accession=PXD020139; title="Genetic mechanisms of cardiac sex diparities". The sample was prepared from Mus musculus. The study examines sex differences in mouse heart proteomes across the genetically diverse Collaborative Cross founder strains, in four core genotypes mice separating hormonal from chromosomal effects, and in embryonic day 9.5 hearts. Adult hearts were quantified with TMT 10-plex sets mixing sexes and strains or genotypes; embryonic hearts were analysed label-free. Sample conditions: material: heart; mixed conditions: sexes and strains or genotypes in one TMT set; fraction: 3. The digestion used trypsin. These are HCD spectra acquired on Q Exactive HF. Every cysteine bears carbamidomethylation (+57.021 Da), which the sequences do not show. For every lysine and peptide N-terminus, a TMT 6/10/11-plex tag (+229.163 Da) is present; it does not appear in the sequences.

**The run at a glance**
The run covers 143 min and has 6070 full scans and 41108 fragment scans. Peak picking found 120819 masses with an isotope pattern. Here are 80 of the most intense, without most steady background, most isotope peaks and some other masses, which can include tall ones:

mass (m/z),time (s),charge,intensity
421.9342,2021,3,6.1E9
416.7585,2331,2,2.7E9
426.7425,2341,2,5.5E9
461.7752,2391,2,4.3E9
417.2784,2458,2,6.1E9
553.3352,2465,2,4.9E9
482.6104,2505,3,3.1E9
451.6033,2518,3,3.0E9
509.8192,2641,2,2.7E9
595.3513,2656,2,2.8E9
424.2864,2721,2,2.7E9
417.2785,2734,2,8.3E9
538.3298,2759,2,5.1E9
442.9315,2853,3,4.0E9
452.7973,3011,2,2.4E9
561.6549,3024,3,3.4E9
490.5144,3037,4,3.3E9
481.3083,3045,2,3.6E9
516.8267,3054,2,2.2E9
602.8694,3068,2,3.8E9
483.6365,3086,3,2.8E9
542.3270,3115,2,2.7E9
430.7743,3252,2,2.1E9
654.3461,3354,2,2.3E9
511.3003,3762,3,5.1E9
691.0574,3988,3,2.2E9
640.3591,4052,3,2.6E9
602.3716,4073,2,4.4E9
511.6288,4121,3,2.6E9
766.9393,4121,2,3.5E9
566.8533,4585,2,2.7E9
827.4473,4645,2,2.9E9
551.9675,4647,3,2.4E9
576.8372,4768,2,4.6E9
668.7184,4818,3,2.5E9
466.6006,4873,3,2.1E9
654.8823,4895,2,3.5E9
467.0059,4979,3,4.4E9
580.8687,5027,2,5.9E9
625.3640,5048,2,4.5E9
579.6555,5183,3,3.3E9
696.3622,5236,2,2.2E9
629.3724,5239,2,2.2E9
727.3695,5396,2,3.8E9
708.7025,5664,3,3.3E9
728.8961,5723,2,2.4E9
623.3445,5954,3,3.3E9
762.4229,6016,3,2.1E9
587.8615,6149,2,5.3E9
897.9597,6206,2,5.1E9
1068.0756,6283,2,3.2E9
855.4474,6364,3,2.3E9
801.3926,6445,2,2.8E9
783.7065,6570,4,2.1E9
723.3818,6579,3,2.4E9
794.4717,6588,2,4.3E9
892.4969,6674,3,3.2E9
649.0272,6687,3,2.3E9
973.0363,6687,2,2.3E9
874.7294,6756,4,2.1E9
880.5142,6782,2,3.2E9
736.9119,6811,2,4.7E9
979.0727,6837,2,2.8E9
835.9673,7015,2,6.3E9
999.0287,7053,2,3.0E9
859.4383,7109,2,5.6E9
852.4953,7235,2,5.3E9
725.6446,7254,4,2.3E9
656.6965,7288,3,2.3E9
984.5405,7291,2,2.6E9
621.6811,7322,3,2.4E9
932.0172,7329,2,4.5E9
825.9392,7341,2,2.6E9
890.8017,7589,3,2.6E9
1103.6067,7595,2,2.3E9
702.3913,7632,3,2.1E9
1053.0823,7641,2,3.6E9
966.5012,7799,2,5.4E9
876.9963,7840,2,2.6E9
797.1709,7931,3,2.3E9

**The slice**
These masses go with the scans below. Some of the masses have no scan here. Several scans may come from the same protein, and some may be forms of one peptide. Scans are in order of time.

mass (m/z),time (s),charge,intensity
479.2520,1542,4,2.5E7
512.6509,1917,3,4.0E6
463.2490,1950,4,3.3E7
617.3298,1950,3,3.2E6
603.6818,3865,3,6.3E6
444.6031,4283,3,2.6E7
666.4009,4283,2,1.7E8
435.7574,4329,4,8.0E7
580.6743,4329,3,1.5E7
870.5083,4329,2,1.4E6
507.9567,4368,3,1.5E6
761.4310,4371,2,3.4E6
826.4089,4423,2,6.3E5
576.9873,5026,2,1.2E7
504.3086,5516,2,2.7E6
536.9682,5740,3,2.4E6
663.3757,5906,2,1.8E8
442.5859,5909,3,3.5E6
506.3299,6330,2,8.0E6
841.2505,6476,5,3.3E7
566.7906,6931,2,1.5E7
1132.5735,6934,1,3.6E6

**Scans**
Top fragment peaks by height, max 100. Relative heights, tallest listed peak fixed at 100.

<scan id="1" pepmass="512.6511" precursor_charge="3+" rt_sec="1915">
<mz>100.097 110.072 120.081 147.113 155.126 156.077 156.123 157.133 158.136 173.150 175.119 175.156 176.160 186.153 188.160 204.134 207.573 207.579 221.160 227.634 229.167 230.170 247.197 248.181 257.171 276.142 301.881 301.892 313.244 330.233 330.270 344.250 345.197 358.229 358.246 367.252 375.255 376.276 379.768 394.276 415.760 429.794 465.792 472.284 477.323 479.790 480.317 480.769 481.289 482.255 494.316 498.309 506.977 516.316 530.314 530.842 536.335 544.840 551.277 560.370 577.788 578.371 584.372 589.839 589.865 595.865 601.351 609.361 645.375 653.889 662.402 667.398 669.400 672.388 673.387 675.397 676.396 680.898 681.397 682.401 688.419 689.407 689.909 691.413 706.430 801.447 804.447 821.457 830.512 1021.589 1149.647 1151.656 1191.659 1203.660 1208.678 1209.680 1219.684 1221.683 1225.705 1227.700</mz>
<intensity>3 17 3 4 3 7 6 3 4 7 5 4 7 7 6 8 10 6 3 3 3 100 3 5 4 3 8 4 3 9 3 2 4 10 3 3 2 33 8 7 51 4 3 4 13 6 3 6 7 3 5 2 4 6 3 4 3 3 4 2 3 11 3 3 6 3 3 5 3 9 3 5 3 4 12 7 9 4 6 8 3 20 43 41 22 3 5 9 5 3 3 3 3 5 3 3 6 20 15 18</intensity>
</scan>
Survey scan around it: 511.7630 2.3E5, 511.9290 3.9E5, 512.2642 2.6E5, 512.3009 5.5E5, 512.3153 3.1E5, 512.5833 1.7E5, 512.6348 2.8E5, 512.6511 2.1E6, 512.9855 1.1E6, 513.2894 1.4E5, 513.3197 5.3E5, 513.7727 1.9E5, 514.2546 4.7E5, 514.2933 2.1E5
First choice: QKDQTTK
ID confidence: 99%
Peak labels:
230.170,intact tag
330.233,a1
358.229,b1
358.246,b2^2+
376.276,y1
415.760,b3^2+
477.323,y2
479.790,b4^2+
506.977,parent-NH3^3+
530.314,b5^2+
578.371,y3
589.865,y6^2+
601.351,int. KDQ
688.419,y4-H2O
689.407,y4-NH3
706.430,y4
821.457,y5
830.512,b3

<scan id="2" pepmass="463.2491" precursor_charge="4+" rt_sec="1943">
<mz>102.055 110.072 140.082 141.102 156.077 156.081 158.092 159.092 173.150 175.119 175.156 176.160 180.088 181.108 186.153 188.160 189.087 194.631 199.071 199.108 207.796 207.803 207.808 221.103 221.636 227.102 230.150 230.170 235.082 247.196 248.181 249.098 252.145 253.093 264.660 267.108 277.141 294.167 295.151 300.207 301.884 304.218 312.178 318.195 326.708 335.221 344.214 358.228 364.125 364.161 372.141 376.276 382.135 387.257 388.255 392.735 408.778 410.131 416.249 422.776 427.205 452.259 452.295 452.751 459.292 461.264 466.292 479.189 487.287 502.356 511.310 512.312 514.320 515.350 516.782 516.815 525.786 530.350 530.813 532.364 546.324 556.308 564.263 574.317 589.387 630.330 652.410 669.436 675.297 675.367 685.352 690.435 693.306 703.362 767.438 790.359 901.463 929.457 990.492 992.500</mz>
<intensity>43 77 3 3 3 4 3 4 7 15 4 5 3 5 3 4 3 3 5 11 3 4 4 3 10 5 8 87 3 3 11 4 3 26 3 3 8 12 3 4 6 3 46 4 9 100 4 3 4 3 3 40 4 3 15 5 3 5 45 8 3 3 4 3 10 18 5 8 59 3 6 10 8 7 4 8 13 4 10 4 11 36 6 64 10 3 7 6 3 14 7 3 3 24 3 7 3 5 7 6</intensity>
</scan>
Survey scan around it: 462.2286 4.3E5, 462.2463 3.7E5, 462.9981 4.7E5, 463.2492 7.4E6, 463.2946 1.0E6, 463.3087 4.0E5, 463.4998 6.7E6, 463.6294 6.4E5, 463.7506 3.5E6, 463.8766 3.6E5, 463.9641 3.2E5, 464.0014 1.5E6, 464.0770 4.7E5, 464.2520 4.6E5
First choice: WASEPEHDHRK
ID confidence: 99%
Peak labels:
102.055,E immonium
110.072,H immonium
159.092,W immonium
199.108,int. EP-CO
227.102,int. EP
230.170,intact tag
249.098,int. EH-H2O
253.093,int. HD
267.108,int. EH
294.167,int. HR
326.708,y3-NH3^2+
335.221,y3^2+
364.125,int. EHD-H2O
364.161,int. PEH
376.276,y1
382.135,int. EHD
388.255,a1
392.735,y4^2+
416.249,b1
452.259,y5-H2O^2+
452.751,y5-NH3^2+
459.292,a2
461.264,y5^2+
479.189,int. PEHD
487.287,b2
515.350,y2-NH3
516.782,y6-H2O^2+
525.786,y6^2+
546.324,a3
556.308,b3-H2O
574.317,b3
652.410,y3-NH3
669.436,y3
675.367,a4
685.352,b4-H2O
703.362,b4
767.438,y4-NH3
901.463,a6
929.457,b6

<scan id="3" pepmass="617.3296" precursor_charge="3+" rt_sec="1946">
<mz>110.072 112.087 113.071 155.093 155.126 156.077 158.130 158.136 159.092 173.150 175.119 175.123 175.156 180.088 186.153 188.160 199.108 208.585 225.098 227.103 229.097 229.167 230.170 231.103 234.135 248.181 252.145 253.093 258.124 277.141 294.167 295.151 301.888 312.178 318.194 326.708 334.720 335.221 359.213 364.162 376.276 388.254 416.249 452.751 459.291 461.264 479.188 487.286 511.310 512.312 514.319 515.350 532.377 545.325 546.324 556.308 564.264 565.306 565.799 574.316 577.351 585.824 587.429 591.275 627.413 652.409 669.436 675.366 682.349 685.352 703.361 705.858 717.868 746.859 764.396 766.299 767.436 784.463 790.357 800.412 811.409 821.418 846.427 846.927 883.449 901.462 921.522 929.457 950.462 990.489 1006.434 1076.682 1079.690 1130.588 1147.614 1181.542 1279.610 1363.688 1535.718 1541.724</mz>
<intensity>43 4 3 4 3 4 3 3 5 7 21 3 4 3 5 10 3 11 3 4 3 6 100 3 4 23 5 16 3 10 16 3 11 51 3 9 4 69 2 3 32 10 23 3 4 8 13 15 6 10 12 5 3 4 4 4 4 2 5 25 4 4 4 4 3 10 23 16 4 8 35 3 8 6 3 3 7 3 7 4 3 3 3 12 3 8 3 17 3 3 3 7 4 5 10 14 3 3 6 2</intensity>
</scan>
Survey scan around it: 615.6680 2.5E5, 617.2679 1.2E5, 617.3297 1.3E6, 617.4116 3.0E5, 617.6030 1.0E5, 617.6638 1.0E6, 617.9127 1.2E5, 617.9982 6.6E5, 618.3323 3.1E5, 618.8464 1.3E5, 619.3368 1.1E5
The same neutral mass as scan 2, in a different charge state and at about the same time. The peaks in common include that scan's b2, b3, b4, b6, y1, y3, y3^2+ and y5^2+.
First choice: WASEPEHDHRK
ID confidence: 99%
Peak labels:
110.072,H immonium
112.087,R-NH3 immonium
159.092,W immonium
199.108,int. EP-CO
225.098,int. HD-CO
227.103,int. EP
230.170,intact tag
253.093,int. HD
294.167,int. HR
326.708,y3-NH3^2+
335.221,y3^2+
364.162,int. PEH
376.276,y1
388.254,a1
416.249,b1
452.751,y5-NH3^2+
459.291,a2
461.264,y5^2+
479.188,int. PEHD
487.286,b2
515.350,y2-NH3
532.377,y2
546.324,a3
556.308,b3-H2O
565.306,y7-H2O^2+
565.799,y7-NH3^2+
574.316,b3
591.275,b8^2+
652.409,y3-NH3
669.436,y3
675.366,a4
682.349,y9^2+
685.352,b4-H2O
703.361,b4
717.868,y10^2+
767.436,y4-NH3
784.463,y4
800.412,b5
901.462,a6
921.522,y5
929.457,b6
1130.588,y7-NH3
1147.614,y7
1181.542,b8
1363.688,y9

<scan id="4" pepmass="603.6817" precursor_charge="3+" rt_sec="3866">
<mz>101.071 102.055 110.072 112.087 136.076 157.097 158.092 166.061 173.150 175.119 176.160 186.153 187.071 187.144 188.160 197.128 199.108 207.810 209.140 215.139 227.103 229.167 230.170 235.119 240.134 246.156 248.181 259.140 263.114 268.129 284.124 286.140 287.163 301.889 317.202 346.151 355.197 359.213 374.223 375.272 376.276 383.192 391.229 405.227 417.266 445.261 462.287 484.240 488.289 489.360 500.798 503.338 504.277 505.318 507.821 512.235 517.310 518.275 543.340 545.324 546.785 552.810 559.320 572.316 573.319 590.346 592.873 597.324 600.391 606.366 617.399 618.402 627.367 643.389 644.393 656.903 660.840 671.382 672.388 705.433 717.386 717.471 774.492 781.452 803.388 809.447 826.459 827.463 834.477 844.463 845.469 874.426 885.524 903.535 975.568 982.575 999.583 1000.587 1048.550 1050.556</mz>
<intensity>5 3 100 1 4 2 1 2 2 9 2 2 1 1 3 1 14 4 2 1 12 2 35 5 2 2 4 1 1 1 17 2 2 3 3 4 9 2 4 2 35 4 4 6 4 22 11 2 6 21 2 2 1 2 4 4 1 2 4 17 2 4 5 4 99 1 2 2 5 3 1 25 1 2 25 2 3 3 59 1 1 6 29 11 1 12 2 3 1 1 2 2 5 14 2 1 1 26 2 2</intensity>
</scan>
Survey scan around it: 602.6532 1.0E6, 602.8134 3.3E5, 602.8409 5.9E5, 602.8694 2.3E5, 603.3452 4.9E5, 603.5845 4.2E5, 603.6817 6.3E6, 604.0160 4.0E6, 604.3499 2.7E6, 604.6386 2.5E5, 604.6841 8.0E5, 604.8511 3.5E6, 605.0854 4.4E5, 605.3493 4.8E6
First choice: SGAQVHPEGVELK
ID confidence: 99%
Peak labels:
101.071,Q immonium
102.055,E immonium
110.072,H immonium
157.097,int. GV
187.071,int. EG
199.108,int. PE-CO
227.103,int. PE
230.170,intact tag
235.119,int. HP
268.129,int. EGV-H2O
284.124,int. PEG
286.140,int. EGV
317.202,b1
374.223,b2
376.276,y1
383.192,int. PEGV
405.227,b6^2+
417.266,a3
445.261,b3
489.360,y2
500.798,y7^2+
512.235,int. PEGVE
518.275,b8^2+
545.324,a4
546.785,b9^2+
573.319,b4
600.391,y3-H2O
618.402,y3
644.393,a5
660.840,b11^2+
672.388,b5
717.386,b12^2+
717.471,y4
774.492,y5
781.452,a6
809.447,b6
885.524,y6-H2O
903.535,y6
982.575,y7-H2O
1000.587,y7

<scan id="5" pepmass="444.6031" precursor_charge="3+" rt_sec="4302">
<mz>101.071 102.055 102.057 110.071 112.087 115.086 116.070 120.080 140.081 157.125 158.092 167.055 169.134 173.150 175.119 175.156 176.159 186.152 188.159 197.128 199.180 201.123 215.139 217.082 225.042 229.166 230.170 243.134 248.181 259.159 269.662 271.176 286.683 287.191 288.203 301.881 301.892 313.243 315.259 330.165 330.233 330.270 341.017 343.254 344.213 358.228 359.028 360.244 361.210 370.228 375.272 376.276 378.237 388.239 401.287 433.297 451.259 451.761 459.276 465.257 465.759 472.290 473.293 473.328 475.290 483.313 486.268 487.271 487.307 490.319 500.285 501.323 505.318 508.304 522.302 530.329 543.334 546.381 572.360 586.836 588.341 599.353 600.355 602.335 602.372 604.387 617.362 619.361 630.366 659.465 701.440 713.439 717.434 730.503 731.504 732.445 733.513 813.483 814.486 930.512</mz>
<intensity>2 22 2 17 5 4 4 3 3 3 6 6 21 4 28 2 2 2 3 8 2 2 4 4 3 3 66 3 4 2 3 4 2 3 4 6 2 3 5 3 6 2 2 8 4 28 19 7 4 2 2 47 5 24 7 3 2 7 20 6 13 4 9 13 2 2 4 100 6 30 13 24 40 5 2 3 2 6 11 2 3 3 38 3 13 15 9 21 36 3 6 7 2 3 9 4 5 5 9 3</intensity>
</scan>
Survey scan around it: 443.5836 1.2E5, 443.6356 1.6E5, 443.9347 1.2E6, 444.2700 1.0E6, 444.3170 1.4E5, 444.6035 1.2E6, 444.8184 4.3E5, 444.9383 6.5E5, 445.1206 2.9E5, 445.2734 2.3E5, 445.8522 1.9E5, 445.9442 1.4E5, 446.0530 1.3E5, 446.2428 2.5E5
First choice: QEILENK
ID confidence: 98%
Peak labels:
101.071,Q immonium
102.055,E immonium
230.170,intact tag
330.233,a1
358.228,b1
376.276,y1
459.276,a2
473.293,y2-NH3
487.271,b2
490.319,y2
572.360,a3
600.355,b3
602.335,y3-NH3
619.361,y3
713.439,b4
732.445,y4

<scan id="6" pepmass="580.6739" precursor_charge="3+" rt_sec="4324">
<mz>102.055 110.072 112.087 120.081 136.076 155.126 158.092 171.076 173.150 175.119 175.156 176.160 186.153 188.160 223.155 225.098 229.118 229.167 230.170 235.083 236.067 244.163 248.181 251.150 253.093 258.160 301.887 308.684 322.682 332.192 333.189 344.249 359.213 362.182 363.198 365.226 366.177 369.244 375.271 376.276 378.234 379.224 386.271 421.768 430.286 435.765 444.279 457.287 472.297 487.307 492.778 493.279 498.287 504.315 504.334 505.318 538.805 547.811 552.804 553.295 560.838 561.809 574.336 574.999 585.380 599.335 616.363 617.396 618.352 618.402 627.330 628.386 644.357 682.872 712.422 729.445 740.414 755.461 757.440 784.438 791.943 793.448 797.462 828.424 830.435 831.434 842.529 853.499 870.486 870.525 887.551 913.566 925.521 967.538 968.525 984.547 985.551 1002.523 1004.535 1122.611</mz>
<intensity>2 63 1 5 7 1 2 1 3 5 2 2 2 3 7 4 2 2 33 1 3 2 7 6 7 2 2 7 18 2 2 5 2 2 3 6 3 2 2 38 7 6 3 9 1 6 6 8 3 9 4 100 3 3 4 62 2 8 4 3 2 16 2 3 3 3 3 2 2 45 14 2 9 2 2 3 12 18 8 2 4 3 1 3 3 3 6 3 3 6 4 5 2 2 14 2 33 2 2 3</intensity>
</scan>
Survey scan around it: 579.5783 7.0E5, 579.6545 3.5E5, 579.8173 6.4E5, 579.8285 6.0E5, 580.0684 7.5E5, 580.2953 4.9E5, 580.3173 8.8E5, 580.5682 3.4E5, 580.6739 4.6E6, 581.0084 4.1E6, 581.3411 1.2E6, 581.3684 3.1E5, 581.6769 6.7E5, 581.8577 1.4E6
First choice: REELLDHLEK
ID confidence: 99%
Peak labels:
102.055,E immonium
110.072,H immonium
112.087,R-NH3 immonium
223.155,int. HL-CO
225.098,int. DH-CO
229.118,int. LD
230.170,intact tag
251.150,int. HL
253.093,int. DH
258.160,b2^2+
322.682,b3^2+
366.177,int. LDH
376.276,y1
378.234,y4^2+
379.224,b4^2+
386.271,b1
435.765,b5^2+
487.307,y2-H2O
493.279,b6^2+
498.287,b2-NH3
505.318,y2
552.804,b7-H2O^2+
553.295,b7-NH3^2+
561.809,b7^2+
574.999,parent-NH3^3+
616.363,a3
618.352,b8^2+
618.402,y3
627.330,b3-NH3
644.357,b3
682.872,b9^2+
729.445,a4
740.414,b4-NH3
755.461,y4
757.440,b4
842.529,a5
853.499,b5-NH3
870.486,y5
870.525,b5
967.538,b6-H2O
968.525,b6-NH3
985.551,b6
1122.611,b7

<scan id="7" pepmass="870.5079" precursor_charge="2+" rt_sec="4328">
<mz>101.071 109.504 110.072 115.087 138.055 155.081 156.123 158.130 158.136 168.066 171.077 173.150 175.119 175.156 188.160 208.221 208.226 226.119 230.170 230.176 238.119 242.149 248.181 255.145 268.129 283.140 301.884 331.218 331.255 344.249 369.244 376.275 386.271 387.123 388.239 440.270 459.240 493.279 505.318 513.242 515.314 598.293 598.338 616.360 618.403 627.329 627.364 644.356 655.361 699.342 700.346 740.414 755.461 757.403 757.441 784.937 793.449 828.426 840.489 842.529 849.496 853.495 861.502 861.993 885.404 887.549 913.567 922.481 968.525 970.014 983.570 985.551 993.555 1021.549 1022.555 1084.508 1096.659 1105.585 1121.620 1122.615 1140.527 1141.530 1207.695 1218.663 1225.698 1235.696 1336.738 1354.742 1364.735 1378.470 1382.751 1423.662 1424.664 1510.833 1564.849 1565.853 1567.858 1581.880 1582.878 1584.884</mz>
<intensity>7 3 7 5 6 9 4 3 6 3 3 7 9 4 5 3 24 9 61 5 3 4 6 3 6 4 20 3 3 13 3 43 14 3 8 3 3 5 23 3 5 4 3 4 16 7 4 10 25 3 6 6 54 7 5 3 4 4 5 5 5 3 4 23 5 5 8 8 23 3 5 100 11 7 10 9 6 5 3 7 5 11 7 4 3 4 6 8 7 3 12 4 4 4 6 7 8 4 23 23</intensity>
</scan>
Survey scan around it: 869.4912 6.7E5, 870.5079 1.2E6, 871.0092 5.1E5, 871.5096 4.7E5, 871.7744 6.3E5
The same neutral mass as scan 6, in a different charge state and at about the same time. Shared peaks include that scan's b4, b6, b6^2+, b7, y1, y2, y3 and y4.
First choice: REELLDHLEK
ID confidence: 99%
Peak labels:
110.072,H immonium
230.170,intact tag
376.275,y1
386.271,b1
493.279,b6^2+
505.318,y2
515.314,b2
616.360,a3
618.403,y3
627.329,b3-NH3
644.356,b3
740.414,b4-NH3
755.461,y4
757.441,b4
853.495,b5-NH3
861.502,parent-H2O^2+
861.993,parent-NH3^2+
968.525,b6-NH3
983.570,y6
985.551,b6
1096.659,y7
1105.585,b7-NH3
1122.615,b7
1207.695,y8-H2O
1218.663,b8-NH3
1225.698,y8
1235.696,b8
1336.738,y9-H2O
1354.742,y9
1364.735,b9

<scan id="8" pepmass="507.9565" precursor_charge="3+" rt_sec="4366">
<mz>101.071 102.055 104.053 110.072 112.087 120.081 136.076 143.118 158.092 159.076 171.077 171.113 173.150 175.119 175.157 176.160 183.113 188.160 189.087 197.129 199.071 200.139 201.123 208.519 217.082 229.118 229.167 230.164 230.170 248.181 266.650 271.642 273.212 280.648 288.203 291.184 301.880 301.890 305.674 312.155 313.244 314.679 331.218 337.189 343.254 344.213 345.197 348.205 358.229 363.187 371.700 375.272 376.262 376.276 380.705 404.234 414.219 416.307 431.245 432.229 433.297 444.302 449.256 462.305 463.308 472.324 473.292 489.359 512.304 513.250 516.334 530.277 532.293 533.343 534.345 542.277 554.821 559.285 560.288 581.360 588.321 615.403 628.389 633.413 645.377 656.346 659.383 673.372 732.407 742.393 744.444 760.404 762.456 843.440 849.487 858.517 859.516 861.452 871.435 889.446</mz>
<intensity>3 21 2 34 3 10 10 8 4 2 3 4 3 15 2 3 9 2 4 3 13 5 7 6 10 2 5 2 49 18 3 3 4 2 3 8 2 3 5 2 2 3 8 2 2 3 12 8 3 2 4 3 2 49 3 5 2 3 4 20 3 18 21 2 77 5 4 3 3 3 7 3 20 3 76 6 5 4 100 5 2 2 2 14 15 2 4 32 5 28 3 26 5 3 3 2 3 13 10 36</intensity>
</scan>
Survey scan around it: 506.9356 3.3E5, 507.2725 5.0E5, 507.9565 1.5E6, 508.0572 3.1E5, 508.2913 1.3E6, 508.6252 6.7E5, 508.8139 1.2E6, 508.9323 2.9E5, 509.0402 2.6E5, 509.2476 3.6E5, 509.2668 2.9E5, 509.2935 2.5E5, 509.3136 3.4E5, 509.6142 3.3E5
First choice: DSQLSEVASK
ID confidence: 99%
Peak labels:
101.071,Q immonium
102.055,E immonium
143.118,int. VA-CO
159.076,int. AS
171.113,int. VA
183.113,int. LS-H2O
189.087,int. SE-CO
199.071,int. SE-H2O
201.123,int. LS
217.082,int. SE
229.118,int. EV
230.170,intact tag
345.197,b1
376.276,y1
404.234,a2
414.219,b2-H2O
432.229,b2
463.308,y2
516.334,y3-H2O
532.293,a3
534.345,y3
542.277,b3-H2O
560.288,b3
615.403,y4-H2O
633.413,y4
645.377,a4
656.346,b4-NH3
673.372,b4
732.407,a5
742.393,b5-H2O
744.444,y5-H2O
760.404,b5
762.456,y5
849.487,y6
861.452,a6
871.435,b6-H2O
889.446,b6

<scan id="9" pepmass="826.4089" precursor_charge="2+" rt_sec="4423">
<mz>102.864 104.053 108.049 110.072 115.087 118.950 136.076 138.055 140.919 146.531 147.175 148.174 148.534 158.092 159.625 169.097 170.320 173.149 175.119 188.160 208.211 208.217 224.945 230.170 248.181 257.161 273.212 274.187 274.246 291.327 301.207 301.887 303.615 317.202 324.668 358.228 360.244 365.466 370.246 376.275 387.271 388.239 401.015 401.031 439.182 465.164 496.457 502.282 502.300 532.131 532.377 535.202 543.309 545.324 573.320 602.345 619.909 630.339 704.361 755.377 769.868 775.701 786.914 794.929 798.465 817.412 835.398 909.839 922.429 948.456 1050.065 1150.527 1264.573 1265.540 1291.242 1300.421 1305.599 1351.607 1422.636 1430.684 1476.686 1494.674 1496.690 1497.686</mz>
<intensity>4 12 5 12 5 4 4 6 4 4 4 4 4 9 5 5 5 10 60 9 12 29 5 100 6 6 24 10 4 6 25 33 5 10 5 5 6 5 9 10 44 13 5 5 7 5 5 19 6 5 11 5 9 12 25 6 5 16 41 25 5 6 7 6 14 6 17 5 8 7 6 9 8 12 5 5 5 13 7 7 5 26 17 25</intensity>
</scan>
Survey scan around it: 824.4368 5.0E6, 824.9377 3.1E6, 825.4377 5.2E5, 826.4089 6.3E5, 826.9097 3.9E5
First choice: ASNAMMSNNDLVR
ID confidence: 99%
Peak labels:
104.053,M immonium
158.092,y1-NH3
175.119,y1
230.170,intact tag
257.161,y2-NH3
273.212,a1
274.187,y2
301.207,b1
360.244,a2
370.246,y3-NH3
387.271,y3
388.239,b2
502.282,b3
502.300,y4
545.324,a4
573.320,b4
704.361,b5
817.412,y7
835.398,b6
922.429,b7
948.456,y8
1150.527,b9
1264.573,y11
1265.540,b10
1351.607,y12

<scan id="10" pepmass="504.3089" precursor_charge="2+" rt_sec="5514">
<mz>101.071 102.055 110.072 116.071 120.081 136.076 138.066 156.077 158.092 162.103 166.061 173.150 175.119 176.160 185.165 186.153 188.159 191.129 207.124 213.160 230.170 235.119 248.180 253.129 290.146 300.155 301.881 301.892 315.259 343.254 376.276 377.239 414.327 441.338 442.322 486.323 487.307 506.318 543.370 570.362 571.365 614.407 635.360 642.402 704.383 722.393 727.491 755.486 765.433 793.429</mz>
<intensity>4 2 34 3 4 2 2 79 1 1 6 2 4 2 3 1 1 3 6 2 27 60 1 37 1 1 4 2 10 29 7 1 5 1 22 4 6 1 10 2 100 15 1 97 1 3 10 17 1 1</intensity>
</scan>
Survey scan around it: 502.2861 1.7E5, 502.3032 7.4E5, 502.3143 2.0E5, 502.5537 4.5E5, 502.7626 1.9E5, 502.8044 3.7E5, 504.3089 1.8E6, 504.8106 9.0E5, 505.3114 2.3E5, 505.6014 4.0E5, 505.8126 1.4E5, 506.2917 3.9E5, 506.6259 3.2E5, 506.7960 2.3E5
First choice: LVEALPH
ID confidence: 98%
Peak labels:
102.055,E immonium
110.072,H immonium
138.066,y1-H2O
156.077,y1
230.170,intact tag
235.119,y2-H2O
253.129,y2
300.155,int. VEA
315.259,a1
343.254,b1
414.327,a2
442.322,b2
543.370,a3
571.365,b3
614.407,a4
642.402,b4
727.491,a5
755.486,b5

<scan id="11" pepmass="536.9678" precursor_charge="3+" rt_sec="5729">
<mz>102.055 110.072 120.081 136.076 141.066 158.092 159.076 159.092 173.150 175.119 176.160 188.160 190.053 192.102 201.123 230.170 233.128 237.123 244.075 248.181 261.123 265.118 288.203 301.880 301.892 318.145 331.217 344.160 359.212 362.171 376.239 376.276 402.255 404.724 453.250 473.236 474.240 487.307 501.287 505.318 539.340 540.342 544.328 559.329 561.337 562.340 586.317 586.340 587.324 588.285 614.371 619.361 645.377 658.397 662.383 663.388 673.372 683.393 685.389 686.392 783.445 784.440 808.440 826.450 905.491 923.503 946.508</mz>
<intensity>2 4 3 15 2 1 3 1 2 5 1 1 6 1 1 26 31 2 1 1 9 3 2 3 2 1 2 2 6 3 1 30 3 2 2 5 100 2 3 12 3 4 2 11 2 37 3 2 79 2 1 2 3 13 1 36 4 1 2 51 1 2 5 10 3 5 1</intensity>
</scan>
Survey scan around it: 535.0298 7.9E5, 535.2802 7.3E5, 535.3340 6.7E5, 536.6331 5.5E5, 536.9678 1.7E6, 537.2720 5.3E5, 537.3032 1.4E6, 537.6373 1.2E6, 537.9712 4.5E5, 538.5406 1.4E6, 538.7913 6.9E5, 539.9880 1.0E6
First choice: EDLVPYTGEK
ID confidence: 99%
Peak labels:
102.055,E immonium
136.076,Y immonium
141.066,int. TG-H2O
159.076,int. TG
230.170,intact tag
233.128,int. PY-CO
237.123,int. YT-CO
261.123,int. PY
265.118,int. YT
331.217,a1
344.160,int. PYT-H2O
359.212,b1
362.171,int. PYT
376.276,y1
404.724,y5-H2O^2+
453.250,y6-H2O^2+
474.240,b2
487.307,y2-H2O
505.318,y2
544.328,y3-H2O
559.329,a3
562.340,y3
587.324,b3
645.377,y4-H2O
658.397,a4
663.388,y4
686.392,b4
783.445,b5
808.440,y5-H2O
826.450,y5
905.491,y6-H2O
923.503,y6
946.508,b6

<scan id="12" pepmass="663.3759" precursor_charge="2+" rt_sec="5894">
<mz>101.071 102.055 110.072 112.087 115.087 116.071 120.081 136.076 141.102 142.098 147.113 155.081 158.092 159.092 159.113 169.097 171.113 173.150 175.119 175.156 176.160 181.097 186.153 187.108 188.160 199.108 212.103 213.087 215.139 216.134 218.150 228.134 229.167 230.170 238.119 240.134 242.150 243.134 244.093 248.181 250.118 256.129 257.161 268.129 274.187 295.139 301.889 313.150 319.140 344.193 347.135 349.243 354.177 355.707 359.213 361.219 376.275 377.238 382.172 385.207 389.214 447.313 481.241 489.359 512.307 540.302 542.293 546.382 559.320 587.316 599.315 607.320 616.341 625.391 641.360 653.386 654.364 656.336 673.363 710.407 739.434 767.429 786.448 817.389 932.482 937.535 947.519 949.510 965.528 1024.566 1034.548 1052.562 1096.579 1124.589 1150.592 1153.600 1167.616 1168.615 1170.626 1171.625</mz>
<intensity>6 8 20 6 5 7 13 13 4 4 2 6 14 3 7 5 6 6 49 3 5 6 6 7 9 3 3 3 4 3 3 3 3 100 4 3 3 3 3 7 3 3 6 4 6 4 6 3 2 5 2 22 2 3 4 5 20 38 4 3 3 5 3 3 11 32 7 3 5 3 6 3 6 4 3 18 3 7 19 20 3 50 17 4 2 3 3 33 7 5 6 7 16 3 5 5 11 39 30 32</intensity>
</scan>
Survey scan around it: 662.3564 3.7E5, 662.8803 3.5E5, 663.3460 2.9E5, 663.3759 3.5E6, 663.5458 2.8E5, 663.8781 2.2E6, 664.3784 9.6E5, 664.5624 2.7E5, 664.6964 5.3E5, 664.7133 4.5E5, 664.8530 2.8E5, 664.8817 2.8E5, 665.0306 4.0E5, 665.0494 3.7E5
First choice: FYLGGPTSVR
ID confidence: 99%
Peak labels:
112.087,R-NH3 immonium
120.081,F immonium
136.076,Y immonium
155.081,int. GP
158.092,y1-NH3
159.113,int. SV-CO
169.097,int. SV-H2O
171.113,int. LG
175.119,y1
181.097,int. PT-H2O
187.108,int. SV
199.108,int. PT
212.103,int. GGP
228.134,int. LGG
230.170,intact tag
238.119,int. GPT-H2O
256.129,int. GPT
257.161,y2-NH3
274.187,y2
313.150,int. GGPT
344.193,y3-NH3
349.243,a1
361.219,y3
377.238,b1
385.207,int. PTSV
512.307,a2
540.302,b2
542.293,y5-NH3
559.320,y5
599.315,y6-NH3
616.341,y6
625.391,a3
653.386,b3
654.364,parent-H2O^2+
656.336,y7-NH3
673.363,y7
710.407,b4
739.434,a5
767.429,b5
786.448,y8
932.482,y9-NH3
937.535,a7
947.519,b7-H2O
949.510,y9
965.528,b7
1024.566,a8
1034.548,b8-H2O
1052.562,b8

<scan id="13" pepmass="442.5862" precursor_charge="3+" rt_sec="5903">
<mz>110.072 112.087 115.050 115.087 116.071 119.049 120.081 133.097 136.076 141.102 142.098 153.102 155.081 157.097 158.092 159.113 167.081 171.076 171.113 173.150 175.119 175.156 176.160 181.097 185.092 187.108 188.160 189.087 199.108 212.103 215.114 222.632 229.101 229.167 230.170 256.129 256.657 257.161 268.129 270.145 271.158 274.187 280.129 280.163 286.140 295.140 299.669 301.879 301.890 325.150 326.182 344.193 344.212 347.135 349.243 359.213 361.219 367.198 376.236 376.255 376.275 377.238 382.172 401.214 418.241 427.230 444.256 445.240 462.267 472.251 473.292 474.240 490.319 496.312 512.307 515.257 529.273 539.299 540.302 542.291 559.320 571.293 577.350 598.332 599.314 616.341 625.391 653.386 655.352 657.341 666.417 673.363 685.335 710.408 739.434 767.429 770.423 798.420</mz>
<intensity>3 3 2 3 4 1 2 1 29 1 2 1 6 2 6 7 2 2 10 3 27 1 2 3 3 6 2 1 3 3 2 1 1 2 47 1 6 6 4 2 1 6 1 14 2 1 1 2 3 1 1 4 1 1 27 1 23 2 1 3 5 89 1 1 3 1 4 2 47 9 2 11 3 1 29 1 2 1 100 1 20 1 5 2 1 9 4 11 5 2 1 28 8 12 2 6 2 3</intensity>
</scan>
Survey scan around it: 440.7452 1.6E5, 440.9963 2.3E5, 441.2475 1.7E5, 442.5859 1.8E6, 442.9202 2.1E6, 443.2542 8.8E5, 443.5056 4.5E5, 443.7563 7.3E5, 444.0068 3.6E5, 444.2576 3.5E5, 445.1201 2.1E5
Same neutral mass as scan 12, at another charge and at about the same time. Recurring here: scan 12's b4, b5, y1, y2, y3, y5, y6 and y7.
First choice: FYLGGPTSVR
ID confidence: 99%
Peak labels:
112.087,R-NH3 immonium
115.050,int. GG
120.081,F immonium
136.076,Y immonium
155.081,int. GP
158.092,y1-NH3
159.113,int. SV-CO
171.076,int. TS-H2O
171.113,int. LG
175.119,y1
181.097,int. PT-H2O
187.108,int. SV
189.087,int. TS
199.108,int. PT
212.103,int. GGP
222.632,y4-H2O^2+
230.170,intact tag
256.129,int. GPT
257.161,y2-NH3
268.129,int. PTS-H2O
271.158,y5-H2O^2+
274.187,y2
280.163,y5^2+
286.140,int. PTS
299.669,y6-H2O^2+
344.193,y3-NH3
349.243,a1
361.219,y3
377.238,b1
444.256,y4-H2O
445.240,y4-NH3
462.267,y4
512.307,a2
540.302,b2
542.291,y5-NH3
559.320,y5
598.332,y6-H2O
599.314,y6-NH3
616.341,y6
625.391,a3
653.386,b3
655.352,y7-H2O
673.363,y7
710.408,b4
739.434,a5
767.429,b5

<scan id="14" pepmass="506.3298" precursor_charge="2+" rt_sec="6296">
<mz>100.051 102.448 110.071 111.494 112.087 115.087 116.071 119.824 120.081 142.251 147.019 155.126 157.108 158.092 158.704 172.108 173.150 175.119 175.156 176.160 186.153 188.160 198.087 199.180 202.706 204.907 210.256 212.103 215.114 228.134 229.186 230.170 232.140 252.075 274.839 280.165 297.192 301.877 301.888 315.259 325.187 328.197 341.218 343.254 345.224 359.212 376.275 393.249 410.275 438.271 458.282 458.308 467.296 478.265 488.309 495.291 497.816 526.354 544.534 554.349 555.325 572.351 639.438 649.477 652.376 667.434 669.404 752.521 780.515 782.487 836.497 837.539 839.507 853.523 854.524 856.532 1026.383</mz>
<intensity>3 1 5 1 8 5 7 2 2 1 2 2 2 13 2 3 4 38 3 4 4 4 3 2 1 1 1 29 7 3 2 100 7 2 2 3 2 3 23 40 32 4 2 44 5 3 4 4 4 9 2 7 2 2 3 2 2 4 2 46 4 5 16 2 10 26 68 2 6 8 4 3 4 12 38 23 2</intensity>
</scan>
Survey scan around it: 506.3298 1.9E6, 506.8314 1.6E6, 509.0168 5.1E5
First choice: LPNLLGR
ID confidence: 99%
Peak labels:
112.087,R-NH3 immonium
157.108,y1-H2O
158.092,y1-NH3
175.119,y1
212.103,int. PN
215.114,y2-NH3
228.134,int. NL
230.170,intact tag
232.140,y2
315.259,a1
325.187,int. PNL
328.197,y3-NH3
341.218,int. NLL
343.254,b1
345.224,y3
438.271,int. PNLL
458.308,y4
495.291,int. PNLLG
497.816,parent-NH3^2+
526.354,a3
554.349,b3
555.325,y5-NH3
572.351,y5
639.438,a4
652.376,y6-NH3
667.434,b4
669.404,y6
752.521,a5
780.515,b5
837.539,b6

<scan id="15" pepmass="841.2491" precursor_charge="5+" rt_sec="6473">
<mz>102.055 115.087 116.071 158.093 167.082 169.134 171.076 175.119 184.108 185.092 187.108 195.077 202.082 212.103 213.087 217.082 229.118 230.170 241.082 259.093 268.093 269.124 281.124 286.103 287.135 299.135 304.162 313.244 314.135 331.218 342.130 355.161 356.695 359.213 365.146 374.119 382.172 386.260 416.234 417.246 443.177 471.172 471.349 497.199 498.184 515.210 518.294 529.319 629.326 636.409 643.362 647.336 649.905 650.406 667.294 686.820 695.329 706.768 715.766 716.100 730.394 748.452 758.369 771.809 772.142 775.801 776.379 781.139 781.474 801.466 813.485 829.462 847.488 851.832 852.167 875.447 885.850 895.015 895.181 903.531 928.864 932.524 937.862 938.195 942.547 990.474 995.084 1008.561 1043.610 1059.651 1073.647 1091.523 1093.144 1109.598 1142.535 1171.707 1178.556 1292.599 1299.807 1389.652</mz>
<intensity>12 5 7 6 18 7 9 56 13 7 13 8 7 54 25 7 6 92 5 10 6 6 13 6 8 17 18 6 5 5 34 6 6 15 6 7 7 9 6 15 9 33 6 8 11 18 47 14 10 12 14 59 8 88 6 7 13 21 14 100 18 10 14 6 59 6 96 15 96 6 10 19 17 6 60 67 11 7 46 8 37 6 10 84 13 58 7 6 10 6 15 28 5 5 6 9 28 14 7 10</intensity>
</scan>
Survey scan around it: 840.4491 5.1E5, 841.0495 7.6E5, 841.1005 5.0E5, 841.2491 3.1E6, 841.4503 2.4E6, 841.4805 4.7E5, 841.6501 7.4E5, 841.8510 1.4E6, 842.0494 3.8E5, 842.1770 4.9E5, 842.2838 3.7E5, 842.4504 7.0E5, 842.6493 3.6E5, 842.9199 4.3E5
First choice: EGLNSVIKPTQYKPVPDEEPNSTDVEETLER at M+1
ID confidence: 99%
Peak labels:
102.055,E immonium
158.093,y1-NH3
175.119,y1
184.108,int. PN-CO
185.092,int. PD-CO
187.108,int. SV
202.082,int. NS
212.103,int. PN
213.087,int. PD
217.082,int. TD
229.118,int. VE
230.170,intact tag
241.082,int. EE-H2O
259.093,int. EE
281.124,int. PNS-H2O
287.135,y2-NH3
299.135,int. PNS
304.162,y2
331.218,a1
342.130,int. PDE
359.213,b1
374.119,int. DEE
416.234,b2
417.246,y3
471.172,int. PDEE
471.349,int. IK
515.210,int. PNSTD
518.294,y4
529.319,b3
629.326,y5-H2O
643.362,b4
647.336,y5
650.406,b8^2+
667.294,int. PVPDEE
686.820,y12-NH3^2+
695.329,y12^2+
716.100,b13^3+
730.394,b5
748.452,b14^3+
758.369,y6-H2O
776.379,y6
781.474,b15^3+
801.466,a6
813.485,b11^2+
829.462,b6
847.488,int. PTQYK
852.167,b17^3+
875.447,y7
895.015,b12^2+
895.181,b18^3+
938.195,b19^3+
942.547,b7
990.474,y8
1008.561,b21^3+
1073.647,b13^2+
1091.523,y9
1109.598,b24^3+
1171.707,b15^2+
1178.556,y10
1292.599,y11
1299.807,b8
1389.652,y12

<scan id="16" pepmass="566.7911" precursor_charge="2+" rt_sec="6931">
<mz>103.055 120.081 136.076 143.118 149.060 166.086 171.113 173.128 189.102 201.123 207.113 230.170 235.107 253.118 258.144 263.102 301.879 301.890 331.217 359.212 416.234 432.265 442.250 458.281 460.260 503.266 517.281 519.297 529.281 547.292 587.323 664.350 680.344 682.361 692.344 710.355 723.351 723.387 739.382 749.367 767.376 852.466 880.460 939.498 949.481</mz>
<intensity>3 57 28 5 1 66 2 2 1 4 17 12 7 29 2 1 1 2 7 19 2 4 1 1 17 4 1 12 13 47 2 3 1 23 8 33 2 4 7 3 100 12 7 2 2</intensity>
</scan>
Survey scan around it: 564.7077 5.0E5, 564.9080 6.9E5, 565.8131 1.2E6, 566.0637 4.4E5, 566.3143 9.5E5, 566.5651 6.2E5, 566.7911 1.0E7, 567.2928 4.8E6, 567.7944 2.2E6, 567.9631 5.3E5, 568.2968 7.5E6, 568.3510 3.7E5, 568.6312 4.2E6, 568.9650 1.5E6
First choice: ETSYGLSF
ID confidence: 99%
Peak labels:
120.081,F immonium
136.076,Y immonium
143.118,int. GL-CO
166.086,y1
171.113,int. GL
173.128,int. LS-CO
201.123,int. LS
230.170,intact tag
235.107,y2-H2O
253.118,y2
258.144,int. GLS
331.217,a1
359.212,b1
432.265,a2
442.250,b2-H2O
460.260,b2
519.297,a3
529.281,b3-H2O
547.292,b3
682.361,a4
692.344,b4-H2O
710.355,b4
739.382,a5
749.367,b5-H2O
767.376,b5
852.466,a6
880.460,b6
949.481,b7-H2O

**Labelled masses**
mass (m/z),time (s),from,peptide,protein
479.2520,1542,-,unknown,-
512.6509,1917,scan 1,QKDQTTK,Tmod1
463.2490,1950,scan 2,WASEPEHDHRK,Cyc1
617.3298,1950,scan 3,WASEPEHDHRK,Cyc1
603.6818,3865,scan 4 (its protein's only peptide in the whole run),SGAQVHPEGVELK,Preb (rests on one peptide)
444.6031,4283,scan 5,QEILENK,Samm50
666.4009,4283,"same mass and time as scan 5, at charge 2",QEILENK,Samm50
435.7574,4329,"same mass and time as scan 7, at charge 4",REELLDHLEK,Tmod1
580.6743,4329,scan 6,REELLDHLEK,Tmod1
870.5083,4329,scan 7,REELLDHLEK,Tmod1
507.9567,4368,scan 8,DSQLSEVASK,Nolc1
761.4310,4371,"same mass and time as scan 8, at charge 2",DSQLSEVASK,Nolc1
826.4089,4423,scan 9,ASNAMMSNNDLVR,Tmod1
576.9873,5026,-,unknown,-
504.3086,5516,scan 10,LVEALPH,Tmod1
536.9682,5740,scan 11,EDLVPYTGEK,Tmod1
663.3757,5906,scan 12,FYLGGPTSVR,Samm50
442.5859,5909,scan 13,FYLGGPTSVR,Samm50
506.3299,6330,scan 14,LPNLLGR,Samm50
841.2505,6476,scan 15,EGLNSVIKPTQYKPVPDEEPNSTDVEETLER at M+1,Tmod1
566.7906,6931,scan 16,ETSYGLSF,Samm50
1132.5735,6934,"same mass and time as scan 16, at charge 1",ETSYGLSF,Samm50

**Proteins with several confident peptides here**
- Scans 1, 6, 7, 9, 10, 11 and 15: 6 peptides of Tropomodulin-1 (Tmod1, P49813). These scans cover residues 50-56, 64-73, 82-91, 159-189, 272-278 and 328-340 of its 359 residues.
- Scans 5, 12, 13, 14 and 16: 4 peptides of Sorting and assembly machinery component 50 homolog (Samm50, Q8BGH2). These scans cover residues 37-43, 149-155, 169-176 and 337-346 of its 469 residues.